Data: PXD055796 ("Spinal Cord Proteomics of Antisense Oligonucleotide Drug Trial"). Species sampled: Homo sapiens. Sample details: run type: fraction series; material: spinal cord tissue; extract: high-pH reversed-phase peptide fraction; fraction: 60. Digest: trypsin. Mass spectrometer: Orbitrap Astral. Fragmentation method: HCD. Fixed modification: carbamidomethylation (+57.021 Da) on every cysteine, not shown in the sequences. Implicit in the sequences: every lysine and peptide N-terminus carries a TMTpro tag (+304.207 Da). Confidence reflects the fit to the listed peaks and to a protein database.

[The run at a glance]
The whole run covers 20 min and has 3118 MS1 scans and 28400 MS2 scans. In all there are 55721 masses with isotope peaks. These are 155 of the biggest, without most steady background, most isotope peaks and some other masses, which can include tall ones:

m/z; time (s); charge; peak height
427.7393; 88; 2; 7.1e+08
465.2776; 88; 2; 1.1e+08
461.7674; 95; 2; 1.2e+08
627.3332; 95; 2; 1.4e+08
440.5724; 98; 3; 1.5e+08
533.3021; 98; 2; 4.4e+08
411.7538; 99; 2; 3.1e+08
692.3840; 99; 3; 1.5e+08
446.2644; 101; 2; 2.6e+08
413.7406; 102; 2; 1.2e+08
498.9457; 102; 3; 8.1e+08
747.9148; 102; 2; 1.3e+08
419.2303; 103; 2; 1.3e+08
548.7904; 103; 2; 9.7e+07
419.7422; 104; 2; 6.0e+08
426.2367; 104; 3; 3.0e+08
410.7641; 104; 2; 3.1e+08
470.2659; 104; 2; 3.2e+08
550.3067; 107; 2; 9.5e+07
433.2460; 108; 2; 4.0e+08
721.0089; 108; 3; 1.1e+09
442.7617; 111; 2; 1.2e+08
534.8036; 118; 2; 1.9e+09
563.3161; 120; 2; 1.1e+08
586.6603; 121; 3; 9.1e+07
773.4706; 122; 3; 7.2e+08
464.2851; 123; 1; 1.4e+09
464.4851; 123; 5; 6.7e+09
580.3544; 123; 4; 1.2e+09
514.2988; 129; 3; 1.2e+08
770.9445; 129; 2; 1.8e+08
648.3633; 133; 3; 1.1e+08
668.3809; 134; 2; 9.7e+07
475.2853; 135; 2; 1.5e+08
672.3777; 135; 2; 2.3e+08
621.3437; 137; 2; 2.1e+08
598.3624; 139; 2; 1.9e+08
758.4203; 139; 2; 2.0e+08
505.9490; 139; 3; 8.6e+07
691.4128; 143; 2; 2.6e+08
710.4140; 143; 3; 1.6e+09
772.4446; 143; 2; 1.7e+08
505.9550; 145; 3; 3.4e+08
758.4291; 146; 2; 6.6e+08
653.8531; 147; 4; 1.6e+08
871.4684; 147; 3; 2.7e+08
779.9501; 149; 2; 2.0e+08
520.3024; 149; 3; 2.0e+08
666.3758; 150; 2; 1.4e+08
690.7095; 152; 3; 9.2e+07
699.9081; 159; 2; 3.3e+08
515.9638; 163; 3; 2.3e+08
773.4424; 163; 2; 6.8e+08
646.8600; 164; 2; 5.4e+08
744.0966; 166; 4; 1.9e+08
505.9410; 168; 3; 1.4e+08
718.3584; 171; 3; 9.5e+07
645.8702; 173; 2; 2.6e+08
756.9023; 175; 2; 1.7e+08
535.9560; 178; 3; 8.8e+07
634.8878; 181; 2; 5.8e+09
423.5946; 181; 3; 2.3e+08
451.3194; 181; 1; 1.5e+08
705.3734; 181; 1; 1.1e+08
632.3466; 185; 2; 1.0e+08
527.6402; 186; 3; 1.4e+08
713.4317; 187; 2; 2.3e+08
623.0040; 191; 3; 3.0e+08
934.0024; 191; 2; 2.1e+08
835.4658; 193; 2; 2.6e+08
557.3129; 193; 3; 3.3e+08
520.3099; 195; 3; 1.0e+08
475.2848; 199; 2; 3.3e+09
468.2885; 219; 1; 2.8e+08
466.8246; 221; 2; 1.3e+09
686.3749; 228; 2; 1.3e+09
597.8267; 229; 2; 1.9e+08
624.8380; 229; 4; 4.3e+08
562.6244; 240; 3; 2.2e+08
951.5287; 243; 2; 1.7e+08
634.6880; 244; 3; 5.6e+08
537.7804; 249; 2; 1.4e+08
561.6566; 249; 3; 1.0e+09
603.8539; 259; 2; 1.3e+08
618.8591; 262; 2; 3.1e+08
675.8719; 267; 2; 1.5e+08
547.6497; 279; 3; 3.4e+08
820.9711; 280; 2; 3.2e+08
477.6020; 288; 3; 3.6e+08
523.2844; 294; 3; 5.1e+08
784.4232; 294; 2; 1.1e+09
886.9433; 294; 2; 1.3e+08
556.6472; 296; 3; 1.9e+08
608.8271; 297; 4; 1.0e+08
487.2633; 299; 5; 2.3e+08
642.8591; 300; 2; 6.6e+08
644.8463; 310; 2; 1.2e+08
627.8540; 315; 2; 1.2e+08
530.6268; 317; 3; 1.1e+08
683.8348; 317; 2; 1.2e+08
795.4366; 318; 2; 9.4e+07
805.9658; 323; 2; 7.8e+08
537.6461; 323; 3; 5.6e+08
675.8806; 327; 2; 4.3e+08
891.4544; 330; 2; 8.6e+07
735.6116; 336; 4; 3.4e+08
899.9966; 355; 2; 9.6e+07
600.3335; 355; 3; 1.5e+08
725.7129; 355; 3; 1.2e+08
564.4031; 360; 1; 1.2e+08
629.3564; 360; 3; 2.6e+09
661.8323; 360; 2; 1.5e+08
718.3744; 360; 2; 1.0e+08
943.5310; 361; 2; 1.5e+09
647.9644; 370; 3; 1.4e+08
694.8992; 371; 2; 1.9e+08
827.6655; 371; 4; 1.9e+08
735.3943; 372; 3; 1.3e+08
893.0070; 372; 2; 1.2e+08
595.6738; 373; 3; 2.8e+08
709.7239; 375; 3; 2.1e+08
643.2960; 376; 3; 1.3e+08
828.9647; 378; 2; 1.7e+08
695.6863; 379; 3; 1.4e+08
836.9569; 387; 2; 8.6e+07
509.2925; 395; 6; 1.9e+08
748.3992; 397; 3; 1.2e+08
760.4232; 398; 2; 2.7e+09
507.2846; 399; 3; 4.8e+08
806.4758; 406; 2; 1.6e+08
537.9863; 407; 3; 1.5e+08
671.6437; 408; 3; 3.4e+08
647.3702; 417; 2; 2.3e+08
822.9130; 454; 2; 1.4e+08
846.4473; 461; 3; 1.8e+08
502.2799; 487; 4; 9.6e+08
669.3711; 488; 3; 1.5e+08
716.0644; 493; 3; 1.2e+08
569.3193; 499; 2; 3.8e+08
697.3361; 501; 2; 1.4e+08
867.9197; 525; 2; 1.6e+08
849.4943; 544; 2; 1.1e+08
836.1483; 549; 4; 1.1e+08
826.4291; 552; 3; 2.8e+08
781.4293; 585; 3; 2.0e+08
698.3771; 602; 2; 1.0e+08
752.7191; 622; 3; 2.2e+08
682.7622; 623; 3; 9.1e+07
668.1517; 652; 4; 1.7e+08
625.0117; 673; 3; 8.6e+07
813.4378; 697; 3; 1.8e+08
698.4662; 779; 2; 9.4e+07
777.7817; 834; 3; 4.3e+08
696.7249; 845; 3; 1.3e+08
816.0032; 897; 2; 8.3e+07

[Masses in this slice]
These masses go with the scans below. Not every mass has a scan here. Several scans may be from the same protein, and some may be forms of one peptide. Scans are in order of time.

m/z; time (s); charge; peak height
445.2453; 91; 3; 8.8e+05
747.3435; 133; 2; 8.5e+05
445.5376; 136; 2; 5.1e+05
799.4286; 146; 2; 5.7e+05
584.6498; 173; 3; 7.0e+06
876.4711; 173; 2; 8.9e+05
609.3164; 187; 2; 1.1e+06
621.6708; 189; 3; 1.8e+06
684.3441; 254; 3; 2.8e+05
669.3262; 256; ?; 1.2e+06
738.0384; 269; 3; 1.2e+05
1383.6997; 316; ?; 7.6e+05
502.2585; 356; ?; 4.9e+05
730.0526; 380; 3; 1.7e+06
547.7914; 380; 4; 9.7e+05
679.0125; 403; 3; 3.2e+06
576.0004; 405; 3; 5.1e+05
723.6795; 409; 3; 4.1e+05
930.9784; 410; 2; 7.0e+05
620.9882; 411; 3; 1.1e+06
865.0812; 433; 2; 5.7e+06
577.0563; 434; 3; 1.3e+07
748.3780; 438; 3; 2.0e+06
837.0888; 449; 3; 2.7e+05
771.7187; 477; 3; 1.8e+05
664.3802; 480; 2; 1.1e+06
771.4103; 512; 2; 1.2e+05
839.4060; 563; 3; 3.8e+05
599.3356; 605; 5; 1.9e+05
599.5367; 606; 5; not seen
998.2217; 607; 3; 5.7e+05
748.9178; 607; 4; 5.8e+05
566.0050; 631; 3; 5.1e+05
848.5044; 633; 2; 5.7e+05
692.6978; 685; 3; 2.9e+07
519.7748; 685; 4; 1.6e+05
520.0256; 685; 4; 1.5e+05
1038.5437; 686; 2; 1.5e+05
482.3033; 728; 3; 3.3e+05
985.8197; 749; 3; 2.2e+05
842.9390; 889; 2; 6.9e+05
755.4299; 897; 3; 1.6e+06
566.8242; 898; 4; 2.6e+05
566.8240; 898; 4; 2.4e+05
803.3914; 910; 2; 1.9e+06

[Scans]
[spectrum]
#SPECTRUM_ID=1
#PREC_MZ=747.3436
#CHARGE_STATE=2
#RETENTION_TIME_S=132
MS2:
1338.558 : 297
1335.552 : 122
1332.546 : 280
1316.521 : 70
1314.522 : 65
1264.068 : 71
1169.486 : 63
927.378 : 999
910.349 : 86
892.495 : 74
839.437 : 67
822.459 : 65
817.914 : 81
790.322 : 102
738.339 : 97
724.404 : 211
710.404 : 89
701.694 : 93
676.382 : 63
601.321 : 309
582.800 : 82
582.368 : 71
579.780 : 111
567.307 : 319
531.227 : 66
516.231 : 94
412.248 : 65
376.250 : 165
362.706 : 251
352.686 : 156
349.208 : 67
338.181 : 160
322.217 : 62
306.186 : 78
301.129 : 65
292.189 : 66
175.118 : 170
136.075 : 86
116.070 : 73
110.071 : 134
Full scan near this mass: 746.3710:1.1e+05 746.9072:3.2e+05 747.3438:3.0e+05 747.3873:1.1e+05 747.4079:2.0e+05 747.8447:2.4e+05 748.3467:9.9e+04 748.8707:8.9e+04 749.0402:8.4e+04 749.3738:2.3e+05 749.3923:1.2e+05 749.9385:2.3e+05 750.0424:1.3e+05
Annotation:
175.118,y1
338.181,y2
790.322,y5
927.378,y6
567.307,b2
910.349,y6-NH3
738.339,prec-H2O 2+
110.071,imm H
136.075,imm Y
ID: FDHYCEYR, probability 0.95
From: Cytoplasmic dynein 1 heavy chain 1 (DYNC1H1, Q14204)

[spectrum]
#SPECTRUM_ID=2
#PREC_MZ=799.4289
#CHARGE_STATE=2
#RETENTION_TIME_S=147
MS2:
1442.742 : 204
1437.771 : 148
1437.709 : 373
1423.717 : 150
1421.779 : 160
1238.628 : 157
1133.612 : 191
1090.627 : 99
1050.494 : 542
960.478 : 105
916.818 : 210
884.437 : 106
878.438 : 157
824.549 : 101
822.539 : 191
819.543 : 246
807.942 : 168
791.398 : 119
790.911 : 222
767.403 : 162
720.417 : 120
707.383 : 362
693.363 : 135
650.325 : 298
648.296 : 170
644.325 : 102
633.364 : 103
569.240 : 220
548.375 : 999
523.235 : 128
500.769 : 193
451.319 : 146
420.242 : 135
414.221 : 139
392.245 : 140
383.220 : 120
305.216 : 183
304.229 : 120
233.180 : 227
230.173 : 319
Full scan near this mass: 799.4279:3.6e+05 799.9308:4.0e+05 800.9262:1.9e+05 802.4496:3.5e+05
Annotation:
451.319,y1
548.375,y2
720.417,y4
1133.612,y8
650.325,b3
878.438,b5
1050.494,b7
790.911,prec-NH3 2+
305.216,tag ion
ID: CGQLDGDPK, probability 0.99
From: Phosphatidylinositol-3,5-bisphosphate 3-phosphatase MTMR6 (MTMR6, Q9Y217)

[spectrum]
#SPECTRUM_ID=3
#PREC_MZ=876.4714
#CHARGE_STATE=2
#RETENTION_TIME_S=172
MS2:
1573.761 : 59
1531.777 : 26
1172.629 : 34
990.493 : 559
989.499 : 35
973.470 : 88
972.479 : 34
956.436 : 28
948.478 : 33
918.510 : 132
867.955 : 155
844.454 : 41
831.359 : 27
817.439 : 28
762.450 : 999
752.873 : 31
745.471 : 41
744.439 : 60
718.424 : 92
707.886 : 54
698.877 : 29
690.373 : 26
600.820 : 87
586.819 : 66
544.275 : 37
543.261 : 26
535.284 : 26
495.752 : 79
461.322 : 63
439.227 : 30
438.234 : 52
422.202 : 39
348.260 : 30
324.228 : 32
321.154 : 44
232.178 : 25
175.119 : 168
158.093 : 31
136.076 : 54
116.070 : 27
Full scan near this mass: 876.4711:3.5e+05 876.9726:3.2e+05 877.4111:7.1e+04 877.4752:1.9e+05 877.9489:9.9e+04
Annotation:
175.119,y1
439.227,y3
762.450,y6
461.322,b1
990.493,b6
495.752,b6 2+
544.275,b7 2+
600.820,b8 2+
707.886,b10 2+
158.093,y1-NH3
321.154,y2-NH3
422.202,y3-NH3
535.284,y4-NH3
744.439,y6-H2O
972.479,b6-H2O
973.470,b6-NH3
698.877,b10-H2O 2+
867.955,prec-NH3 2+
324.228,internal PLL
136.076,imm Y
ID: RQNGDDPLLTYR, probability 0.99
From: Prelamin-A/C (LMNA, P02545)

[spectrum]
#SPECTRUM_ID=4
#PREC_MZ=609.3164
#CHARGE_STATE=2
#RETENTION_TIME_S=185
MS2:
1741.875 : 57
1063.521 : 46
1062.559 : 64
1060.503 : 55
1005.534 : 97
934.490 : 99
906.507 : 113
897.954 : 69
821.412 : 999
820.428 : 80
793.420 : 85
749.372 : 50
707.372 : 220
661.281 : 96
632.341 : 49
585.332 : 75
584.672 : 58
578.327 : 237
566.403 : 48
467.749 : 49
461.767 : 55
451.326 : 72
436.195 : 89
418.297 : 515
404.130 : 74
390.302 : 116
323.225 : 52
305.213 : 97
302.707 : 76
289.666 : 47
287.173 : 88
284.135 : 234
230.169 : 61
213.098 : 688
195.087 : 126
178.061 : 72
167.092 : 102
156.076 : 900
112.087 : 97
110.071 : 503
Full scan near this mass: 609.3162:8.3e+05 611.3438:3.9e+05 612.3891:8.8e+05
Annotation:
156.076,y1
213.098,y2
284.135,y3
418.297,b1
578.327,b2
707.372,b3
821.412,b4
934.490,b5
1005.534,b6
1062.559,b7
195.087,y2-H2O
390.302,a1
793.420,a4
906.507,a5
110.071,imm H
305.213,tag ion
ID: LCENIAGH, probability 0.99
From: Catalase (CAT, P04040)

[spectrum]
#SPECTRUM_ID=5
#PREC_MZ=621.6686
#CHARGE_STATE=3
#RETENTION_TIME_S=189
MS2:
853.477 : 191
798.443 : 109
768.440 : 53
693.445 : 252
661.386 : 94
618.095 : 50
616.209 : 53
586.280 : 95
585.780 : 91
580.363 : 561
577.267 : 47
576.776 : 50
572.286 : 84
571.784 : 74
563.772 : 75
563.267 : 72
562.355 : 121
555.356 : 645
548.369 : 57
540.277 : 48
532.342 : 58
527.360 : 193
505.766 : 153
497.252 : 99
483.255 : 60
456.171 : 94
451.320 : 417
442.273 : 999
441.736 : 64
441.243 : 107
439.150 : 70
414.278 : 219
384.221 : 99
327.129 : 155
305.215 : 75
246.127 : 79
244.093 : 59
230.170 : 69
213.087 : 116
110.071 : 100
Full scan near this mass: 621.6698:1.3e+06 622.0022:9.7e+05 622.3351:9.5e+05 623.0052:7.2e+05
Annotation:
451.320,y1
580.363,y2
693.445,y3
853.477,y4
442.273,b1
555.356,b2
384.221,b4 2+
441.243,b5 2+
505.766,b6 2+
585.780,b7 2+
562.355,y2-H2O
483.255,y5-NH3 2+
540.277,y6-NH3 2+
497.252,b6-NH3 2+
576.776,b7-H2O 2+
577.267,b7-NH3 2+
414.278,a1
527.360,a2
213.087,internal PD
244.093,internal NE
327.129,internal PDN
456.171,internal PDNE
110.071,imm H
305.215,tag ion
586.280,b7 2+ isotope
ID: HLPDNECIEK, probability 0.99
From: Arginine--tRNA ligase, cytoplasmic (RARS1, P54136)

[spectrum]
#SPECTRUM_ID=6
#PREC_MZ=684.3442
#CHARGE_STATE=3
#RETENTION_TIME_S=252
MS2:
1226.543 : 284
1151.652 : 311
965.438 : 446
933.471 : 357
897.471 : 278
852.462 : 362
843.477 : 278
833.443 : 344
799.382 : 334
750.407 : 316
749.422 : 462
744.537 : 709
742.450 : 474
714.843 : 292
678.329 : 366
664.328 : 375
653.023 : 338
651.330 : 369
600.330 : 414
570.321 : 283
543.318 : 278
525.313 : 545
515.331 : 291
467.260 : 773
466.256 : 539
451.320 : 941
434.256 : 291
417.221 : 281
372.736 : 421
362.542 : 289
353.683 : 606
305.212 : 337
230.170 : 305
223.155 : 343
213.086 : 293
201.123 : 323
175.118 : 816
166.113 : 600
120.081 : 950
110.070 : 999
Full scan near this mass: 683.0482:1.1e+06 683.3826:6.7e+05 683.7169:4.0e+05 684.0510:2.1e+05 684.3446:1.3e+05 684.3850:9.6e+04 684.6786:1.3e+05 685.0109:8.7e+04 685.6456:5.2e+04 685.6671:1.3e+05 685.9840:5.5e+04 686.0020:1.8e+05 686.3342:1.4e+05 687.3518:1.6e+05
Annotation:
175.118,y1
166.113,y2 2+
353.683,y5 2+
664.328,b3
600.330,b3-CH4SO
678.329,prec-H2O 3+
305.212,tag ion
ID: M(+15.99)PDLPGAVDEPYDRR, probability 0.90
From: Kynurenine--oxoglutarate transaminase 1 (KYAT1, Q16773)

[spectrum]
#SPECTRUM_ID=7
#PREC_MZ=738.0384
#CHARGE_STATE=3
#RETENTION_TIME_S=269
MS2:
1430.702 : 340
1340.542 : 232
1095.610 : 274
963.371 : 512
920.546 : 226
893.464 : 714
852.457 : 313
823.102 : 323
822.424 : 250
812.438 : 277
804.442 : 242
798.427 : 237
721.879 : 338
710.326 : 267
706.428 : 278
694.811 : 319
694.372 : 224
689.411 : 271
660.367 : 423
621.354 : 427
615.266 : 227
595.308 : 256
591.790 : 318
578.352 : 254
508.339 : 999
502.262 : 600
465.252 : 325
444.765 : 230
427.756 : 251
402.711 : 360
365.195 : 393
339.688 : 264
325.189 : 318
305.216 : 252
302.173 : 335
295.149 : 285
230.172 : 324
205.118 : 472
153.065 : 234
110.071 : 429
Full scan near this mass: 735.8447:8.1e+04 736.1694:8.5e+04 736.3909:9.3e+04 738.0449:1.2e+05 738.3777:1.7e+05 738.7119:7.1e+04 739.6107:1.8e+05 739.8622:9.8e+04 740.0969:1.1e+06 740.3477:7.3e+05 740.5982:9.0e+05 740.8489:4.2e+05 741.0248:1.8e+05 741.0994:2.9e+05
Annotation:
205.118,y2
621.354,b4
822.424,b7
893.464,b8
1430.702,y17-NH3
660.367,b5-H2O
305.216,tag ion
ID: ASASGSGAQVGGPISSGSSASSV, probability 0.60 / other, probability 0.40
From: Prelamin-A/C (LMNA, P02545), if the peptide is right

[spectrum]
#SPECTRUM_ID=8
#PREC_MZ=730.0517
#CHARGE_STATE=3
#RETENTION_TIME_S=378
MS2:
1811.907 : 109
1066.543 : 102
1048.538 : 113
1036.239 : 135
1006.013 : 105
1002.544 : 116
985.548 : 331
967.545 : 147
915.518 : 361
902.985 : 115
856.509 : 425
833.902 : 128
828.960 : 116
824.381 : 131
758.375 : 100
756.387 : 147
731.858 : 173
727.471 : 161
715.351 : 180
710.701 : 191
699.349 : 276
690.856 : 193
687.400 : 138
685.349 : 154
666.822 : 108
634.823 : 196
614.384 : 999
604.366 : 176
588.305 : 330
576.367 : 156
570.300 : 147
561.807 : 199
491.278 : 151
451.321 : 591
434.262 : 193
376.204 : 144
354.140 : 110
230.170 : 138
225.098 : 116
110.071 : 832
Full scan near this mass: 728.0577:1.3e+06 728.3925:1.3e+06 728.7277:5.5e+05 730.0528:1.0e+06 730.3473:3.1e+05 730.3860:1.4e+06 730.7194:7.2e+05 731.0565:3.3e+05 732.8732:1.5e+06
Annotation:
451.321,y1
614.384,y2
727.471,y3
856.509,y4
985.548,y5
561.807,y6 2+
434.262,b1
491.278,b2
604.366,b3
1066.543,b7
666.822,b9 2+
967.545,y5-H2O
687.400,b4-CH4SO
1002.544,b7-CH4SO
1048.538,b7-H2O
576.367,a3
225.098,internal SH
354.140,internal SHE
110.071,imm H
ID: EGLM(+15.99)LDSHEELYK, probability 0.99
From: Cytoplasmic dynein 1 heavy chain 1 (DYNC1H1, Q14204)

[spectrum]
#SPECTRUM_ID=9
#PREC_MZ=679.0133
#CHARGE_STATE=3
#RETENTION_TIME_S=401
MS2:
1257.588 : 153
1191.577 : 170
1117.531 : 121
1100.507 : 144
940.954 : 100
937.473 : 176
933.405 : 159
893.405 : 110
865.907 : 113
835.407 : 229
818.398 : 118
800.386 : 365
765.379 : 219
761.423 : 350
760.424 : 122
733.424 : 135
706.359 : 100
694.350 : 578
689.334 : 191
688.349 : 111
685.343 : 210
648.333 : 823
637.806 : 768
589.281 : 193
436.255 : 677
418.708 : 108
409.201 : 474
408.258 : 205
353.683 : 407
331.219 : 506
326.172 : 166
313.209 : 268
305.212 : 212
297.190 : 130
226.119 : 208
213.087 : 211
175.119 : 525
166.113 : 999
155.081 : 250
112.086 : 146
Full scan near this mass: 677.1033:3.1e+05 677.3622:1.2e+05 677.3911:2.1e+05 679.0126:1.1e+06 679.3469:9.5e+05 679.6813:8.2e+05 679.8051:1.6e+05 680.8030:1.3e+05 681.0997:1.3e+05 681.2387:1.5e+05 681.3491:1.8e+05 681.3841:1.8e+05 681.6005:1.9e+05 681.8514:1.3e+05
Against scan 6, this peptide measures about 15.99 Da lighter. Recurring here: that scan's y1, y2 2+ and y5 2+. Shifted by that mass: scan 6's b3 to 648.333.
Annotation:
175.119,y1
331.219,y2
166.113,y2 2+
706.359,y5
353.683,y5 2+
835.407,y6
589.281,y10 2+
637.806,y11 2+
694.350,y12 2+
800.386,y14 2+
436.255,b1
648.333,b3
761.423,b4
313.209,y2-H2O
688.349,y5-H2O
689.334,y5-NH3
409.201,y6-H2O 2+
933.405,y7-NH3
1257.588,y11-NH3
685.343,y12-H2O 2+
408.258,a1
733.424,a4
155.081,internal PG
213.087,internal PD
226.119,internal PGA
326.172,internal PDL
112.086,imm R-NH3
305.212,tag ion
ID: MPDLPGAVDEPYDRR, probability 0.99
From: Kynurenine--oxoglutarate transaminase 1 (KYAT1, Q16773)

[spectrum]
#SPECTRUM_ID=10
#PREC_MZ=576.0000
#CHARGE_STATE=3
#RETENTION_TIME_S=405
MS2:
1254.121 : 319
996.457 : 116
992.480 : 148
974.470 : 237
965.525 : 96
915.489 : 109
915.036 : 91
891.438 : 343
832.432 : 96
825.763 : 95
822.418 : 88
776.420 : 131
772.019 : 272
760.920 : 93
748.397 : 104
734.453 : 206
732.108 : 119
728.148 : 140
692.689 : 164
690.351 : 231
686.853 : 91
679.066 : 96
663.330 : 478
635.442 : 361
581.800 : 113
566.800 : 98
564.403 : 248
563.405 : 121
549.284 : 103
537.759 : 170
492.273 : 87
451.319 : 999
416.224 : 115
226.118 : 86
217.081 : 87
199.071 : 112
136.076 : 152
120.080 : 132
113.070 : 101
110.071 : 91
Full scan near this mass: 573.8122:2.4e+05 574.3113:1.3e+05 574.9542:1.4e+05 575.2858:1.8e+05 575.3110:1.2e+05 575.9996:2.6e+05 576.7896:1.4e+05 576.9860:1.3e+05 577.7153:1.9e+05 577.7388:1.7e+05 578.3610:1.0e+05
Annotation:
451.319,y1
564.403,y2
635.442,y3
549.284,b2
663.330,b3
776.420,b4
891.438,b5
992.480,b6
974.470,b6-H2O
199.071,internal DT-H2O
217.081,internal DT
ID: DENIDTVALK, probability 0.99
From: Cytoplasmic dynein 1 heavy chain 1 (DYNC1H1, Q14204)

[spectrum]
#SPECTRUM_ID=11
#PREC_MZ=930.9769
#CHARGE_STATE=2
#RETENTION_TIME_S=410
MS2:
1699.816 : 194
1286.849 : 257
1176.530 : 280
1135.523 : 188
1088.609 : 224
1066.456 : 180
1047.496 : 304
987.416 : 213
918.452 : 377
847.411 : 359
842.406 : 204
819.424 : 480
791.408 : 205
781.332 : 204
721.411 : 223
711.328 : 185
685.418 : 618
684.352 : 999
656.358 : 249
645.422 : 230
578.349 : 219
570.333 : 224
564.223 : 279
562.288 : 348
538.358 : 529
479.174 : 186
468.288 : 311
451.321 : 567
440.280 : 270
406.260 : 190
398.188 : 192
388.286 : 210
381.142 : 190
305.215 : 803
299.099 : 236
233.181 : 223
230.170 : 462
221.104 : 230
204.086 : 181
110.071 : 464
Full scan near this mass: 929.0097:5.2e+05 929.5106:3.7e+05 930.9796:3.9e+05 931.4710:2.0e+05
Annotation:
451.321,y1
538.358,y2
685.418,y3
684.352,b3
847.411,b4
918.452,b5
1047.496,b6
1176.530,b7
440.280,a1
656.358,a3
819.424,a4
305.215,tag ion
ID: YSEYAEEFSK, probability 0.99
From: Phosphatidylinositol-3,5-bisphosphate 3-phosphatase MTMR6 (MTMR6, Q9Y217)

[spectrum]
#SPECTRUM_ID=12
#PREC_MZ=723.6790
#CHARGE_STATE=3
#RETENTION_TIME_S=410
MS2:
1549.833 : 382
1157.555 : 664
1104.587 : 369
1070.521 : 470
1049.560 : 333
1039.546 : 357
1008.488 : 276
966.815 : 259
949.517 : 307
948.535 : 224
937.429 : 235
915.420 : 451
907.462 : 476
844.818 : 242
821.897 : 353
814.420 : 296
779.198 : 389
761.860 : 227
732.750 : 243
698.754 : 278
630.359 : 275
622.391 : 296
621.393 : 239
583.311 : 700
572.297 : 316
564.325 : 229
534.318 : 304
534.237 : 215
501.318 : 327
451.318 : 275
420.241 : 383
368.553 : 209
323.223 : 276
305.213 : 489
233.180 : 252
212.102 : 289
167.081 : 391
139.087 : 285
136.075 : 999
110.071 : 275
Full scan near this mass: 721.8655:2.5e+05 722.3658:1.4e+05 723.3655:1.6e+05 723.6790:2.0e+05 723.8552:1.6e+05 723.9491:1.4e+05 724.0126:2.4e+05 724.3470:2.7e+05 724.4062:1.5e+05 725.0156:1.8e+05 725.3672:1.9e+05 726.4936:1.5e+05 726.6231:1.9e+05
Annotation:
501.318,y4
630.359,y5
907.462,y7
1070.521,y8
1157.555,y9
420.241,b1
583.311,b2
915.420,b5
136.075,imm Y
305.213,tag ion
ID: N(+0.98)YMSNPSYNYEIVNR, probability 0.99
From: Cytoplasmic dynein 1 heavy chain 1 (DYNC1H1, Q14204)

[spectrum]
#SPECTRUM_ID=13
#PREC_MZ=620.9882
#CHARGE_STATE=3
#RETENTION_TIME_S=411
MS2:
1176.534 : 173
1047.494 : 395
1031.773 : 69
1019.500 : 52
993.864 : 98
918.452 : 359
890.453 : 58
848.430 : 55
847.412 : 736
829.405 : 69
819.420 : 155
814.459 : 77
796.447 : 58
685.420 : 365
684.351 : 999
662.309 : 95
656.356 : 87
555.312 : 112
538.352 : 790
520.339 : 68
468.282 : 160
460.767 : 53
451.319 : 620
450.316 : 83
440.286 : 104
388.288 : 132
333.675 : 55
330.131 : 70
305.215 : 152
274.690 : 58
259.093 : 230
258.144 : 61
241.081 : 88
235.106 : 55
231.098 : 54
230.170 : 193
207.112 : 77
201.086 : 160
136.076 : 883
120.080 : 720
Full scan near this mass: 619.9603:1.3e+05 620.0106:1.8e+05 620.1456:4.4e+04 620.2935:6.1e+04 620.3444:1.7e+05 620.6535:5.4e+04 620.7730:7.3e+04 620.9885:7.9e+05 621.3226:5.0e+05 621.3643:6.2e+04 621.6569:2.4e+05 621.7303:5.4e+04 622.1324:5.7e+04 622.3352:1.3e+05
Same neutral mass as scan 11, in a different charge state and at about the same time. Recurring here: that scan's b3, b4, b5, b6, b7, y1, y2 and y3.
Annotation:
451.319,y1
538.352,y2
685.420,y3
814.459,y4
468.282,b1
555.312,b2
684.351,b3
847.412,b4
918.452,b5
1047.494,b6
1176.534,b7
520.339,y2-H2O
796.447,y4-H2O
829.405,b4-H2O
440.286,a1
656.356,a3
819.420,a4
890.453,a5
1019.500,a6
201.086,internal AE
207.112,internal YA-CO
231.098,internal EE-CO
235.106,internal YA
241.081,internal EE-H2O
259.093,internal EE
330.131,internal AEE
120.080,imm F
136.076,imm Y
305.215,tag ion
ID: YSEYAEEFSK, probability 0.99
From: Phosphatidylinositol-3,5-bisphosphate 3-phosphatase MTMR6 (MTMR6, Q9Y217)

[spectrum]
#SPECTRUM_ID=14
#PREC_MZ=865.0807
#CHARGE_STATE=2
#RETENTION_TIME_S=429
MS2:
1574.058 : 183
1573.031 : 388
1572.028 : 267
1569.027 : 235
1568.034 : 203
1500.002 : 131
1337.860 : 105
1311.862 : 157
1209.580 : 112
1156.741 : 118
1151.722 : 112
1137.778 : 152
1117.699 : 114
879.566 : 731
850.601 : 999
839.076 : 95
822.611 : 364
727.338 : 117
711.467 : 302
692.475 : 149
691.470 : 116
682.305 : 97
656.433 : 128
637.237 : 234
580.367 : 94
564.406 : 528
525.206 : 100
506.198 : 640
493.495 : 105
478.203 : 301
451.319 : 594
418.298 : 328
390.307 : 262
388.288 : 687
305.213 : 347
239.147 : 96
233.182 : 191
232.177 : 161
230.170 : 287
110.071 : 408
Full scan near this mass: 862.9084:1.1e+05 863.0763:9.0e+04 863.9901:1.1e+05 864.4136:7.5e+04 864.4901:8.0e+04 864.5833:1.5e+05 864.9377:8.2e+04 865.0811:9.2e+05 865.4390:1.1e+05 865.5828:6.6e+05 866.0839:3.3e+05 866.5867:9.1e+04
Annotation:
451.319,y1
564.406,y2
711.467,y3
879.566,y5
1311.862,y6
656.433,y6 2+
418.298,b1
850.601,b2
390.307,a1
822.611,a2
305.213,tag ion
ID: LKPAFIK, probability 0.65 / other, probability 0.35

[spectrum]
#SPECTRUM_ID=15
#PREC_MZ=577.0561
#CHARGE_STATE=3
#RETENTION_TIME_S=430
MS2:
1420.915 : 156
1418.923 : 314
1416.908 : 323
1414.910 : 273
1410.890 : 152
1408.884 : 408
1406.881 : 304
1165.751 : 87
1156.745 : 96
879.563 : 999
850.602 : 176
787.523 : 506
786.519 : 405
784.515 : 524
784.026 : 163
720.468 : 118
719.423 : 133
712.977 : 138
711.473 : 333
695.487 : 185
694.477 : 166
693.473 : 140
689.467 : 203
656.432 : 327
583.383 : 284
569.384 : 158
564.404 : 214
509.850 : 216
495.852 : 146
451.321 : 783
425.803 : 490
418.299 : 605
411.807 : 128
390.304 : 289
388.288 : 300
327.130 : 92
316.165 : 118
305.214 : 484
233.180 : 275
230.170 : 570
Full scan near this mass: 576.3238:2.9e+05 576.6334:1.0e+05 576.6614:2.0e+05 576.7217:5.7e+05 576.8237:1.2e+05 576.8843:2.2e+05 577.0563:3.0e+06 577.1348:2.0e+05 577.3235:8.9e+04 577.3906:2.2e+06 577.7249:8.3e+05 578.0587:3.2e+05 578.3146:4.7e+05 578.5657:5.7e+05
Annotation:
451.321,y1
564.404,y2
711.473,y3
879.563,y5
656.432,y6 2+
418.299,b1
850.602,b2
425.803,b2 2+
509.850,b4 2+
1165.751,b5
583.383,b5 2+
390.304,a1
316.165,internal PAF
305.214,tag ion
ID: LKPAFIK, probability 0.75 / other, probability 0.25

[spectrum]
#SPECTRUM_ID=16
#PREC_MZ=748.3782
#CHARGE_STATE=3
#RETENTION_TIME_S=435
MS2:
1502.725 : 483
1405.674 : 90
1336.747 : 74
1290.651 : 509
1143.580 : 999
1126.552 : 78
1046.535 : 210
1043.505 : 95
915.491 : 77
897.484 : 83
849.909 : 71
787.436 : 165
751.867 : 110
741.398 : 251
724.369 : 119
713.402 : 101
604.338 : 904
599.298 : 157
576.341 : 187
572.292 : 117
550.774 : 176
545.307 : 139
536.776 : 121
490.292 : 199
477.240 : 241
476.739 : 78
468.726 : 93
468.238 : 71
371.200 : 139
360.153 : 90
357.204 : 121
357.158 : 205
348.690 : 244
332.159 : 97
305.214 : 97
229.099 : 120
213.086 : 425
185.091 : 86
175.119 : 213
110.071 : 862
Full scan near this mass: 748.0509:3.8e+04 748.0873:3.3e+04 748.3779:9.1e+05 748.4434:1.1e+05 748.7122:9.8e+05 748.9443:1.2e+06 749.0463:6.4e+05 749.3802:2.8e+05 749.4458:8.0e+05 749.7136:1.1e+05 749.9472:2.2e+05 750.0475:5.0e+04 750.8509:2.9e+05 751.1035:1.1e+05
Annotation:
175.119,y1
545.307,y4
787.436,y6
915.491,y7
1046.535,y8
1143.580,y9
572.292,y9 2+
1290.651,y10
1405.674,y11
1502.725,y12
751.867,y12 2+
490.292,b2
604.338,b3
741.398,b4
371.200,b4 2+
477.240,b6 2+
550.774,b7 2+
599.298,b8 2+
849.909,b12 2+
897.484,y7-H2O
1126.552,y9-NH3
724.369,b4-NH3
468.238,b6-H2O 2+
468.726,b6-NH3 2+
576.341,a3
713.402,a4
185.091,internal PD-CO
213.086,internal PD
229.099,internal PM
357.158,internal PMQ
360.153,internal PDF
110.071,imm H
305.214,tag ion
ID: NANHPDFPMQIEQLER, probability 0.99
From: Cytoplasmic dynein 1 heavy chain 1 (DYNC1H1, Q14204)

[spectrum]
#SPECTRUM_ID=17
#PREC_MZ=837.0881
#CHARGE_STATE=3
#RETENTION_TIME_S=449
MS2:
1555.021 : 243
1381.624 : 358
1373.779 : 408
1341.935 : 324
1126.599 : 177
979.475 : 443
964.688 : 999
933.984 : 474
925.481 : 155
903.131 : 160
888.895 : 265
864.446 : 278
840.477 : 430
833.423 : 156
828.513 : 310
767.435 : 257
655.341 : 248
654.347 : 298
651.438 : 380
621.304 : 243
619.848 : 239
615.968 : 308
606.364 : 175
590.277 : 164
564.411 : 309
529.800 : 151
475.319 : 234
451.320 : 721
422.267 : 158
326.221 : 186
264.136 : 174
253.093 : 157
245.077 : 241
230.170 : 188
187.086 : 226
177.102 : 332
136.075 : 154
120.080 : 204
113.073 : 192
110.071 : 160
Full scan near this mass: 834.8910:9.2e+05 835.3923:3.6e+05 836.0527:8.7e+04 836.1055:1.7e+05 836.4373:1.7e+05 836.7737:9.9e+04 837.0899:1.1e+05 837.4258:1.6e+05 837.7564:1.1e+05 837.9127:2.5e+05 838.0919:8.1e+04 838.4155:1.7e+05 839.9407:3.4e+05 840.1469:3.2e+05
Annotation:
451.320,y1
564.411,y2
828.513,y4
475.319,b2
606.364,b3
864.446,b5
979.475,b6
136.075,imm Y
ID: GIMEEDEACGRQ(+0.98)YTLK, probability 0.75 / other, probability 0.25
From: Junction plakoglobin (JUP, P14923), if the peptide is right

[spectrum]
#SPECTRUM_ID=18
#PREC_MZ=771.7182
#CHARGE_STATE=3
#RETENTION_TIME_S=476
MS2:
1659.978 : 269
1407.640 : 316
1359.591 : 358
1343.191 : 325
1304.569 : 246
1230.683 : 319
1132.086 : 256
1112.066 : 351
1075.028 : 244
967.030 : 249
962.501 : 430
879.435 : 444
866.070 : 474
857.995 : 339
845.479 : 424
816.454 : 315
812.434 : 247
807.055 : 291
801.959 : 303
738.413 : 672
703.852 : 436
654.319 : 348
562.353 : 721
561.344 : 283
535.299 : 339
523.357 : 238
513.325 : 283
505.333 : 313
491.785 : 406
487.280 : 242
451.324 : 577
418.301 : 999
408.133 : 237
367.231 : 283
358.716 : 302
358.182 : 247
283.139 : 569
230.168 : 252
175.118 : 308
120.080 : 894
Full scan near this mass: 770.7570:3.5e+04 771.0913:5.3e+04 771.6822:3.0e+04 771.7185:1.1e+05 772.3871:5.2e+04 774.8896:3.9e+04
Annotation:
175.118,y1
535.299,y4
879.435,y7
418.301,b1
505.333,b2
562.353,b3
283.139,internal PGQ
120.080,imm F
ID: LSGPGQFAENETNEVNFR, probability 0.85 / other, probability 0.15
From: Elongin-C (ELOC, Q15369)

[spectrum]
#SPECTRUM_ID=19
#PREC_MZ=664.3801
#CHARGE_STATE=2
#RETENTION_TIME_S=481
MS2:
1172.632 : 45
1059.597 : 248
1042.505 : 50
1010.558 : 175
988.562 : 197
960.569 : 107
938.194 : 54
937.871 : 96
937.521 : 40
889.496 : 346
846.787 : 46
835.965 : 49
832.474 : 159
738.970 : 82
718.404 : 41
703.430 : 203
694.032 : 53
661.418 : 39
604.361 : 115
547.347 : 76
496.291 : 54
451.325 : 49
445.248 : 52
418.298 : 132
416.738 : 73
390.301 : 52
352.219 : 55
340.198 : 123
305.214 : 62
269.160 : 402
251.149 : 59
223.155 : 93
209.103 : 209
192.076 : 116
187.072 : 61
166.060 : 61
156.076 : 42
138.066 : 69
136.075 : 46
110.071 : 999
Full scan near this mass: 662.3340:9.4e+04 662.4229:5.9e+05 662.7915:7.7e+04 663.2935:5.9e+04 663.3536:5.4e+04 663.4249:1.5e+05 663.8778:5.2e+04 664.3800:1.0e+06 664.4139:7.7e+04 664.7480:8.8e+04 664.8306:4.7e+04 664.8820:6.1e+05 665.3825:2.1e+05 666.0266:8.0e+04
Annotation:
269.160,y2
340.198,y3
496.291,y5
418.298,b1
547.347,b2
604.361,b3
703.430,b4
832.474,b5
889.496,b6
988.562,b7
1059.597,b8
251.149,y2-H2O
390.301,a1
960.569,a7
187.072,internal EG
209.103,internal AH
110.071,imm H
305.214,tag ion
ID: LEGVEGVAHI, probability 0.99
From: Cytoplasmic dynein 1 heavy chain 1 (DYNC1H1, Q14204)

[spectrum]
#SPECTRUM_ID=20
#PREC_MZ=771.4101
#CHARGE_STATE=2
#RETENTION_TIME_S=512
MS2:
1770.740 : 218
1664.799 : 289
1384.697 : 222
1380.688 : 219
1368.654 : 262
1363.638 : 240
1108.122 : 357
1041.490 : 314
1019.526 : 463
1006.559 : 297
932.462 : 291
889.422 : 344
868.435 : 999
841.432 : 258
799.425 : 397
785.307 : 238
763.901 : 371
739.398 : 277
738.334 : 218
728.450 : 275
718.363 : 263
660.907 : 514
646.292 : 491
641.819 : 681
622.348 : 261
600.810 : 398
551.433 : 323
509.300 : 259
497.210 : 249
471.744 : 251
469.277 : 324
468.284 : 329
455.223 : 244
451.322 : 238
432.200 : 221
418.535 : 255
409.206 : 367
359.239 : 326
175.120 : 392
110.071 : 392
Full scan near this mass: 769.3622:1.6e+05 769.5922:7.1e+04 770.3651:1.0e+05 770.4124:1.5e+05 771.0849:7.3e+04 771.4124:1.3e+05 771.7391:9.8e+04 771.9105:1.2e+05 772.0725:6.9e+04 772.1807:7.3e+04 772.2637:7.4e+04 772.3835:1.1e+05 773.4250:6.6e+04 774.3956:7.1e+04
Annotation:
175.120,y1
359.239,y3
932.462,y8
739.398,b4
868.435,b5
ID: FSAEEISDAIR, probability 0.99
From: Cytoplasmic dynein 1 heavy chain 1 (DYNC1H1, Q14204)

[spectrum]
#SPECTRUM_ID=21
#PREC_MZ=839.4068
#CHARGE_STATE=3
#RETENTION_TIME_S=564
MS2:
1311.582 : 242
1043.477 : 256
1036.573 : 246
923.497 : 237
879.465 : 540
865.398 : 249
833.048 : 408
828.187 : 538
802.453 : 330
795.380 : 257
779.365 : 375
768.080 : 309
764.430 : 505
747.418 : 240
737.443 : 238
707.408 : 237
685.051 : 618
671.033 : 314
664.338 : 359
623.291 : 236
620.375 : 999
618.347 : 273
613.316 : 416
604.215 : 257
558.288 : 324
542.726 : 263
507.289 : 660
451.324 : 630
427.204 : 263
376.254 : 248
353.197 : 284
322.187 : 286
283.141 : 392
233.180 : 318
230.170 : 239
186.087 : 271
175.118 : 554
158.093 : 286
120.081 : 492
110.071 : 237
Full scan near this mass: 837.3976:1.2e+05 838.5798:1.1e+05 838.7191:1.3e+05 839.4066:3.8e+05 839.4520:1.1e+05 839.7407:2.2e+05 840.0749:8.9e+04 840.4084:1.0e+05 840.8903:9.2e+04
Annotation:
175.118,y1
322.187,y2
664.338,y5
779.365,y6
376.254,b1
507.289,b2
620.375,b3
707.408,b4
764.430,b5
158.093,y1-NH3
283.141,internal PGQ
120.081,imm F
ID: AMLSGPGQFAENETN(+0.98)EVNFR, probability 0.85 / other, probability 0.15
From: Elongin-C (ELOC, Q15369)

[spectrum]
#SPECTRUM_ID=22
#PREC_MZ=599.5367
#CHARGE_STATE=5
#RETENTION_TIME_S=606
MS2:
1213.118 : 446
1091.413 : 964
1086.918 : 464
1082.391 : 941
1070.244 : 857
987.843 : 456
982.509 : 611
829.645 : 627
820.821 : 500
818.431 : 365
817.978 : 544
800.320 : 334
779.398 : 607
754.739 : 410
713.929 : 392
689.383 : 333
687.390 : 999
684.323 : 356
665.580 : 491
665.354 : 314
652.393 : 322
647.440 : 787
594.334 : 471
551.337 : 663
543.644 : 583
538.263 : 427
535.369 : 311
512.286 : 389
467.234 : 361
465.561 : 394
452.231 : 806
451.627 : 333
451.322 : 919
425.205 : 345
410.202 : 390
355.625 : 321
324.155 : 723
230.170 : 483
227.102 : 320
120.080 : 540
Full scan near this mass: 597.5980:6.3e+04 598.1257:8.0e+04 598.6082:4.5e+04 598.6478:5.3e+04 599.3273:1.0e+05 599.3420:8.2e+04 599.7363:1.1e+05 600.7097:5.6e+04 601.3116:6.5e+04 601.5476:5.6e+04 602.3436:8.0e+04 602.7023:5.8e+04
Annotation:
451.322,y1
647.440,y3
551.337,y8 2+
817.978,y13 2+
689.383,b4
ID: SEPAAEEGALVPPEPIPGTAQPVK picked at isotope +1, probability 0.60 / other, probability 0.40
From: Tether containing UBX domain for GLUT4 (ASPSCR1, Q9BZE9), if the peptide is right

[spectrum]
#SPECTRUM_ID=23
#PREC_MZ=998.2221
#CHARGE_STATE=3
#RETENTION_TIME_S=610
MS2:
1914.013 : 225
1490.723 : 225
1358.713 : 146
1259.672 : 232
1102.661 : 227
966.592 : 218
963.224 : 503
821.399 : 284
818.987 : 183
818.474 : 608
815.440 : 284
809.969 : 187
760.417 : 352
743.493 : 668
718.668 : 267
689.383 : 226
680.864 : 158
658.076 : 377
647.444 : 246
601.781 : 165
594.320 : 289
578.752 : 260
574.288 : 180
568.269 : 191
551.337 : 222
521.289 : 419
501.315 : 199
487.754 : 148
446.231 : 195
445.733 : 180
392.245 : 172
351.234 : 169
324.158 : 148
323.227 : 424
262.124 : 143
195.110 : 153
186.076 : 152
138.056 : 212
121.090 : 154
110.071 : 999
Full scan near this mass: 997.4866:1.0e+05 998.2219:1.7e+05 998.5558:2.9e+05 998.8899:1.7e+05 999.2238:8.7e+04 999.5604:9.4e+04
Annotation:
647.444,y3
551.337,y8 2+
392.245,b1
521.289,b2
689.383,b4
760.417,b5
1358.713,b11
ID: SEPAAEEGALVPPEPIPGTAQPVK, probability 0.90
From: Tether containing UBX domain for GLUT4 (ASPSCR1, Q9BZE9)

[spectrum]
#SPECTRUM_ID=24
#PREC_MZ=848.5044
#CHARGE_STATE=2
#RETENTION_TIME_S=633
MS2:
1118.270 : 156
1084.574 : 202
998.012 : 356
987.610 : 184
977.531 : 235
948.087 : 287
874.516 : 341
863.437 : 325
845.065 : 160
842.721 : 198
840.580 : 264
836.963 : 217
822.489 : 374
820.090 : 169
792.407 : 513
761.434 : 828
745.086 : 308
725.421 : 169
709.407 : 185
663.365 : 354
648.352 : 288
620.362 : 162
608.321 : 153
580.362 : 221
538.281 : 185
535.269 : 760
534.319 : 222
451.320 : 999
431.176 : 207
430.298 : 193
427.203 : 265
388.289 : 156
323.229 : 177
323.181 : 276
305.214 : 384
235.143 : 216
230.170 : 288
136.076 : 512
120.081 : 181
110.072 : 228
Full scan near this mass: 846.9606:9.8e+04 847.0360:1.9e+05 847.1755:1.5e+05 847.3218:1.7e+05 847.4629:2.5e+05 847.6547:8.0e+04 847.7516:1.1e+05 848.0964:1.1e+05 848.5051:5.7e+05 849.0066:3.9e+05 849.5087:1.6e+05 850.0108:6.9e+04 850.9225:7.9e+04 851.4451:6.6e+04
Annotation:
451.320,y1
580.362,y2
709.407,y3
822.489,y4
535.269,b2
648.352,b3
761.434,b4
874.516,b5
987.610,b6
620.362,a3
305.214,tag ion
ID: DDLLIIEEK, probability 0.99
From: Cytoplasmic dynein 1 heavy chain 1 (DYNC1H1, Q14204)

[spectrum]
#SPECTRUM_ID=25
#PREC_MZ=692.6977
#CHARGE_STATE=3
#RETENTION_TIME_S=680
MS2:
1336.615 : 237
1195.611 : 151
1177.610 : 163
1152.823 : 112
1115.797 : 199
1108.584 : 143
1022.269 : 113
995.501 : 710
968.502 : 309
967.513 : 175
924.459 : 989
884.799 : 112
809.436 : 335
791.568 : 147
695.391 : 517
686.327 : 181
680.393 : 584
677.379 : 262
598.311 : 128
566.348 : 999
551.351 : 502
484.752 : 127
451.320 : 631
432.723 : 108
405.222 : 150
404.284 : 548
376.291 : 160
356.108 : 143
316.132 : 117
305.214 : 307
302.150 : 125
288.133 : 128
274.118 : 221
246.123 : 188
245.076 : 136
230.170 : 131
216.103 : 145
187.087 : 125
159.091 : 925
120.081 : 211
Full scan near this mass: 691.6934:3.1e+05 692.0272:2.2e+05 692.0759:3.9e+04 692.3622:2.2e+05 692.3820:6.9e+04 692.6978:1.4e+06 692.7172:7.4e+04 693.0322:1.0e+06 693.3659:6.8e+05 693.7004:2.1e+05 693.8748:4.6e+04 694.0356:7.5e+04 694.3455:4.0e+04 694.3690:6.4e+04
Annotation:
451.320,y1
566.348,y2
695.391,y3
968.502,y5
484.752,y5 2+
404.284,b1
551.351,b2
680.393,b3
809.436,b4
924.459,b5
995.501,b6
1108.584,b7
1195.611,b8
677.379,y3-H2O
432.723,y4-NH3 2+
1177.610,b8-H2O
376.291,a1
245.076,internal ED
246.123,internal SW-CO
274.118,internal SW
288.133,internal WE-CO
316.132,internal WE
120.081,imm F
159.091,imm W
305.214,tag ion
ID: VFEEDALSWEDK, probability 0.99
From: Cytoplasmic dynein 1 heavy chain 1 (DYNC1H1, Q14204)

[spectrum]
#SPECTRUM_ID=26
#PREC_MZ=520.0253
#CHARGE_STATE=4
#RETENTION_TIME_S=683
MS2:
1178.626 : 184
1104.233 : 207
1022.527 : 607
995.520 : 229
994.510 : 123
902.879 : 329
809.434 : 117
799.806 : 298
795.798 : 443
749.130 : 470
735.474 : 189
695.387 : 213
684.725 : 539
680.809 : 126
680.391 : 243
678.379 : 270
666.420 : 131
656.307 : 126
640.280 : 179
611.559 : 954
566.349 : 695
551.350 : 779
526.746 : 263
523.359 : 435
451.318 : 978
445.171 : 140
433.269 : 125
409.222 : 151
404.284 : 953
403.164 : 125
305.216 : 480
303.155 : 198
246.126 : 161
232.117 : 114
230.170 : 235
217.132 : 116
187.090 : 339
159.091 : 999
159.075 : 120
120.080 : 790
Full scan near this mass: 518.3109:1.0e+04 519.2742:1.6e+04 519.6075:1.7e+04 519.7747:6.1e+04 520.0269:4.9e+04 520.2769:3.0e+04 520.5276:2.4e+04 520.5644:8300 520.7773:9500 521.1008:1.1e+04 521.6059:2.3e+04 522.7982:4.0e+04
Annotation:
451.318,y1
566.349,y2
695.387,y3
404.284,b1
551.350,b2
680.391,b3
809.434,b4
523.359,a2
120.080,imm F
159.091,imm W
305.216,tag ion
ID: VFEEDALSWEDK picked at isotope +1, probability 0.99
From: Cytoplasmic dynein 1 heavy chain 1 (DYNC1H1, Q14204)

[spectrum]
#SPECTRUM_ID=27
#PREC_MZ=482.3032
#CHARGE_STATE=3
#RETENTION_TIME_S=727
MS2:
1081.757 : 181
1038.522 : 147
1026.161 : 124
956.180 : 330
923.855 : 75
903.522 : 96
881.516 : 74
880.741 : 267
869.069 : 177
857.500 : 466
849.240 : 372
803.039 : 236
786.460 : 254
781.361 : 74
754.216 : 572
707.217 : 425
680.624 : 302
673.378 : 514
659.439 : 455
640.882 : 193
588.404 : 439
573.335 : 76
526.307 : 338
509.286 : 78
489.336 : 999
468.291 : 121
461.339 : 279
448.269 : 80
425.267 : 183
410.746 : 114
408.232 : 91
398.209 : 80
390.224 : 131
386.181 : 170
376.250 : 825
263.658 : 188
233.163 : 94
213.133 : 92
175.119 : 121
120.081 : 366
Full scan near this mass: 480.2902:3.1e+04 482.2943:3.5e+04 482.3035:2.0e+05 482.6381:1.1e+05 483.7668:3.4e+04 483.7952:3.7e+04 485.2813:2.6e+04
Annotation:
175.119,y1
425.267,y3
213.133,y3 2+
526.307,y4
263.658,y4 2+
673.378,y5
786.460,y6
857.500,y7
376.250,b1
489.336,b2
588.404,b3
659.439,b4
408.232,y3-NH3
509.286,y4-NH3
461.339,a2
386.181,internal FTH
120.081,imm F
ID: ALVAIFTHLR, probability 0.99
From: Cytoplasmic dynein 1 heavy chain 1 (DYNC1H1, Q14204)

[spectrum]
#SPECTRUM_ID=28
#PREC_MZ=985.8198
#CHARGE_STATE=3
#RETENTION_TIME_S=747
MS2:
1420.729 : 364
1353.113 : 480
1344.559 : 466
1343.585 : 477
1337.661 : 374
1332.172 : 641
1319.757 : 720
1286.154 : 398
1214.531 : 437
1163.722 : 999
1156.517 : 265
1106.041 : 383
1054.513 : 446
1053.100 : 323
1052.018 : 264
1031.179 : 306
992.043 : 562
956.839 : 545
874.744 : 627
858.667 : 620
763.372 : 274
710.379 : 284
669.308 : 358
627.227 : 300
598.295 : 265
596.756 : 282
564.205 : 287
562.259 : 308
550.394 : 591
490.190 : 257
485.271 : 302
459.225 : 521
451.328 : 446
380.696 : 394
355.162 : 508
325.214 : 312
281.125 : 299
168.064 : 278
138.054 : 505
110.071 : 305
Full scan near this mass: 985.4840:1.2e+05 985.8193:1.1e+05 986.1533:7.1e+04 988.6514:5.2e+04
Annotation:
451.328,y1
550.394,y2
1054.513,b6
1214.531,b7
1343.585,b8
ID: NEYDDLCEPEQFGVVMSSVK picked at isotope +1, probability 0.75 / other, probability 0.25
From: Protein diaphanous homolog 2 (DIAPH2, O60879), if the peptide is right

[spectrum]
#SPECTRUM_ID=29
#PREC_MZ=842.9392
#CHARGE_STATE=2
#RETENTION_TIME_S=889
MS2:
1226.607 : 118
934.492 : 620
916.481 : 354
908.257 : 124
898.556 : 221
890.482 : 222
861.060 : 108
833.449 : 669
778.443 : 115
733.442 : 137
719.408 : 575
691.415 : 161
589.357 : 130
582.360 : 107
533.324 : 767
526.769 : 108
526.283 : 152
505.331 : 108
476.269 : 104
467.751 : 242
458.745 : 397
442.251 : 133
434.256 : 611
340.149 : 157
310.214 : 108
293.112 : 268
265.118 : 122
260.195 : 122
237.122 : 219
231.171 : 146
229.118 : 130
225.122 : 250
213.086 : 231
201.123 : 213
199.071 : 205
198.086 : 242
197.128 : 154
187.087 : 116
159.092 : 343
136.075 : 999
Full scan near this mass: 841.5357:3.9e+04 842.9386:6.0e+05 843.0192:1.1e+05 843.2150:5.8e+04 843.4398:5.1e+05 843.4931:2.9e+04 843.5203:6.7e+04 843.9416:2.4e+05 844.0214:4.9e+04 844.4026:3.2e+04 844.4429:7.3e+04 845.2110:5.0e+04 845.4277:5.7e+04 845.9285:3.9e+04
Annotation:
231.171,y2
434.256,b1
533.324,b2
719.408,b3
833.449,b4
934.492,b5
1226.607,b7
916.481,b5-H2O
505.331,a2
691.415,a3
201.123,internal LD-CO
229.118,internal LD
237.122,internal TY-CO
265.118,internal TY
293.112,internal YE
136.075,imm Y
159.092,imm W
ID: EVWNTYELDLV, probability 0.99
From: Cytoplasmic dynein 1 heavy chain 1 (DYNC1H1, Q14204)

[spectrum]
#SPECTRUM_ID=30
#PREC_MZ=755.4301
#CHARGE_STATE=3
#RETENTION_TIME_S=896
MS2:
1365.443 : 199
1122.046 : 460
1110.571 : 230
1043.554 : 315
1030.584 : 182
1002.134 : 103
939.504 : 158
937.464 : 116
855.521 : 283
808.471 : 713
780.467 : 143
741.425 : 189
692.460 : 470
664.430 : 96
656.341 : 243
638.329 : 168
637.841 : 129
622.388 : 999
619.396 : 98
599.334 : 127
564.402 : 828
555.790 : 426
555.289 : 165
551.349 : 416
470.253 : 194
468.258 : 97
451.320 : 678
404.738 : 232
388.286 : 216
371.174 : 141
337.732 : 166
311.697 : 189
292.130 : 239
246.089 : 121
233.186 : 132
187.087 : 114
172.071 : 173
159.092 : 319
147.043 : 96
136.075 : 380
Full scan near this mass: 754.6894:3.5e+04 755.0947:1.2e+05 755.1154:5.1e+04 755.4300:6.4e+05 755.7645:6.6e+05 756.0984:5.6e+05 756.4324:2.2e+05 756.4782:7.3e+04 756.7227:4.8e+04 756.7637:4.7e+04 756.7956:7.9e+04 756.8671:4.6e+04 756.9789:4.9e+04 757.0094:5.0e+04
Annotation:
451.320,y1
564.402,y2
692.460,y3
855.521,y4
551.349,b2
622.388,b3
808.471,b4
939.504,b5
1110.571,b7
780.467,a4
172.071,internal NG
246.089,internal MN
292.130,internal YQ
136.075,imm Y
159.092,imm W
ID: FVAWMNGLSVYQIK, probability 0.99
From: Cytoplasmic dynein 1 heavy chain 1 (DYNC1H1, Q14204)

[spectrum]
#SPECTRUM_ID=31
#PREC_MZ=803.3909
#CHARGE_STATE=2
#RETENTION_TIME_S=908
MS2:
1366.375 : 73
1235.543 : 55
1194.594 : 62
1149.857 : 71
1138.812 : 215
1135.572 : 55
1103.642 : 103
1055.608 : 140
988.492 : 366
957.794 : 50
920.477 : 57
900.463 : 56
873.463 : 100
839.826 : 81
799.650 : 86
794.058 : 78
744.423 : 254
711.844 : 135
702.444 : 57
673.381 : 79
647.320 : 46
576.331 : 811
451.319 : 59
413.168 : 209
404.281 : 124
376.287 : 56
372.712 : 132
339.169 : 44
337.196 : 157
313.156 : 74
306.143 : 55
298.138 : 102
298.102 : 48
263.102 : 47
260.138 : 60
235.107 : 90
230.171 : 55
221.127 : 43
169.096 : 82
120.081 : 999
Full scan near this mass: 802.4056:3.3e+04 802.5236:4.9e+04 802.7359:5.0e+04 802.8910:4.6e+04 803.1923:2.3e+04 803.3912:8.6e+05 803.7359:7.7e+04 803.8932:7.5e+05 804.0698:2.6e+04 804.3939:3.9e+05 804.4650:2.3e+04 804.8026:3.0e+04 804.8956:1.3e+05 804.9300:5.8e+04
Annotation:
313.156,y2
404.281,b1
576.331,b3
673.381,b4
744.423,b5
873.463,b6
988.492,b7
1135.572,b8
376.287,a1
169.096,internal PA
235.107,internal DF-CO
263.102,internal DF
298.138,internal PAE
306.143,internal FGT
413.168,internal DPAE
120.081,imm F
ID: VGDPAEDFGTFF, probability 0.99
From: Delta-1-pyrroline-5-carboxylate dehydrogenase, mitochondrial (ALDH4A1, P30038)

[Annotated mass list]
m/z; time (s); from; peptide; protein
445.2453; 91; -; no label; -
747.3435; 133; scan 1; FDHYCEYR; DYNC1H1
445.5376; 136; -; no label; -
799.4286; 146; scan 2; CGQLDGDPK; MTMR6
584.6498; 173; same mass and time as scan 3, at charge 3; RQNGDDPLLTYR; LMNA
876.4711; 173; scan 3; RQNGDDPLLTYR; LMNA
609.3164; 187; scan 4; LCENIAGH; CAT
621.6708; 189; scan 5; HLPDNECIEK; RARS1
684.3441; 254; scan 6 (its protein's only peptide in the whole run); M(+15.99)PDLPGAVDEPYDRR; KYAT1 (rests on one peptide)
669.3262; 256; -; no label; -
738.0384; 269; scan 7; ASASGSGAQVGGPISSGSSASSV (uncertain); LMNA, if the peptide is right
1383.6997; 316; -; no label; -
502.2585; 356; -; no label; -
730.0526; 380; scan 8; EGLM(+15.99)LDSHEELYK; DYNC1H1
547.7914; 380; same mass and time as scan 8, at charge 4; EGLM(+15.99)LDSHEELYK; DYNC1H1
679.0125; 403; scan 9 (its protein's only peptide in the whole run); MPDLPGAVDEPYDRR; KYAT1 (rests on one peptide)
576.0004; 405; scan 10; DENIDTVALK; DYNC1H1
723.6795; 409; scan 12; N(+0.98)YMSNPSYNYEIVNR; DYNC1H1
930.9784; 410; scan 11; YSEYAEEFSK; MTMR6
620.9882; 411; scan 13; YSEYAEEFSK; MTMR6
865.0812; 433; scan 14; LKPAFIK (uncertain); -
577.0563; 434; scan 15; LKPAFIK (uncertain); -
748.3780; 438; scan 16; NANHPDFPMQIEQLER; DYNC1H1
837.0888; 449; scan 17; GIMEEDEACGRQ(+0.98)YTLK (uncertain); JUP, if the peptide is right
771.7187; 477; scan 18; LSGPGQFAENETNEVNFR; ELOC
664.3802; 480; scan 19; LEGVEGVAHI; DYNC1H1
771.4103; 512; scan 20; FSAEEISDAIR; DYNC1H1
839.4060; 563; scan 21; AMLSGPGQFAENETN(+0.98)EVNFR; ELOC
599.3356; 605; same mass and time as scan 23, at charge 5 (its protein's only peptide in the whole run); SEPAAEEGALVPPEPIPGTAQPVK; ASPSCR1 (rests on one peptide)
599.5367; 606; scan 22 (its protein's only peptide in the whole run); SEPAAEEGALVPPEPIPGTAQPVK picked at isotope +1 (uncertain); ASPSCR1, if the peptide is right (rests on one peptide)
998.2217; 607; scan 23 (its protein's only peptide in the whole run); SEPAAEEGALVPPEPIPGTAQPVK; ASPSCR1 (rests on one peptide)
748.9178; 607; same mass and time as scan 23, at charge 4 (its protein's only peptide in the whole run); SEPAAEEGALVPPEPIPGTAQPVK; ASPSCR1 (rests on one peptide)
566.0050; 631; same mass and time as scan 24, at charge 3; DDLLIIEEK; DYNC1H1
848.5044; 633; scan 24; DDLLIIEEK; DYNC1H1
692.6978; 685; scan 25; VFEEDALSWEDK; DYNC1H1
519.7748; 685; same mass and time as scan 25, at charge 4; VFEEDALSWEDK; DYNC1H1
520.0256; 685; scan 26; VFEEDALSWEDK picked at isotope +1; DYNC1H1
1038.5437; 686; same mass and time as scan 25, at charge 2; VFEEDALSWEDK; DYNC1H1
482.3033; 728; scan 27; ALVAIFTHLR; DYNC1H1
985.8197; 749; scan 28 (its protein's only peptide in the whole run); NEYDDLCEPEQFGVVMSSVK picked at isotope +1 (uncertain); DIAPH2, if the peptide is right (rests on one peptide)
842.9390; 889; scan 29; EVWNTYELDLV; DYNC1H1
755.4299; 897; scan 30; FVAWMNGLSVYQIK; DYNC1H1
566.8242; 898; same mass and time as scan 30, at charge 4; FVAWMNGLSVYQIK; DYNC1H1
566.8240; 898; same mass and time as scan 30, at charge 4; FVAWMNGLSVYQIK; DYNC1H1
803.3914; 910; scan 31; VGDPAEDFGTFF; ALDH4A1

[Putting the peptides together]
- Scans 1, 8, 10, 12, 16, 19, 20, 24, 25, 26, 27, 29 and 30: 12 peptides of Cytoplasmic dynein 1 heavy chain 1 (DYNC1H1, Q14204). These scans cover residues 356-365, 848-856, 1468-1478, 1515-1526, 2244-2253, 2473-2488, 2635-2642, 2847-2856, 2949-2962, 3040-3052, 3354-3364 and 3370-3384 of its 4646 residues.
- Scans 2, 11 and 13: 2 peptides of Phosphatidylinositol-3,5-bisphosphate 3-phosphatase MTMR6 (MTMR6, Q9Y217). These scans cover residues 383-391 and 595-604 of its 621 residues.
- Scans 18 and 21: 2 peptides of Elongin-C (ELOC, Q15369). These scans cover residues 44-63 of its 112 residues.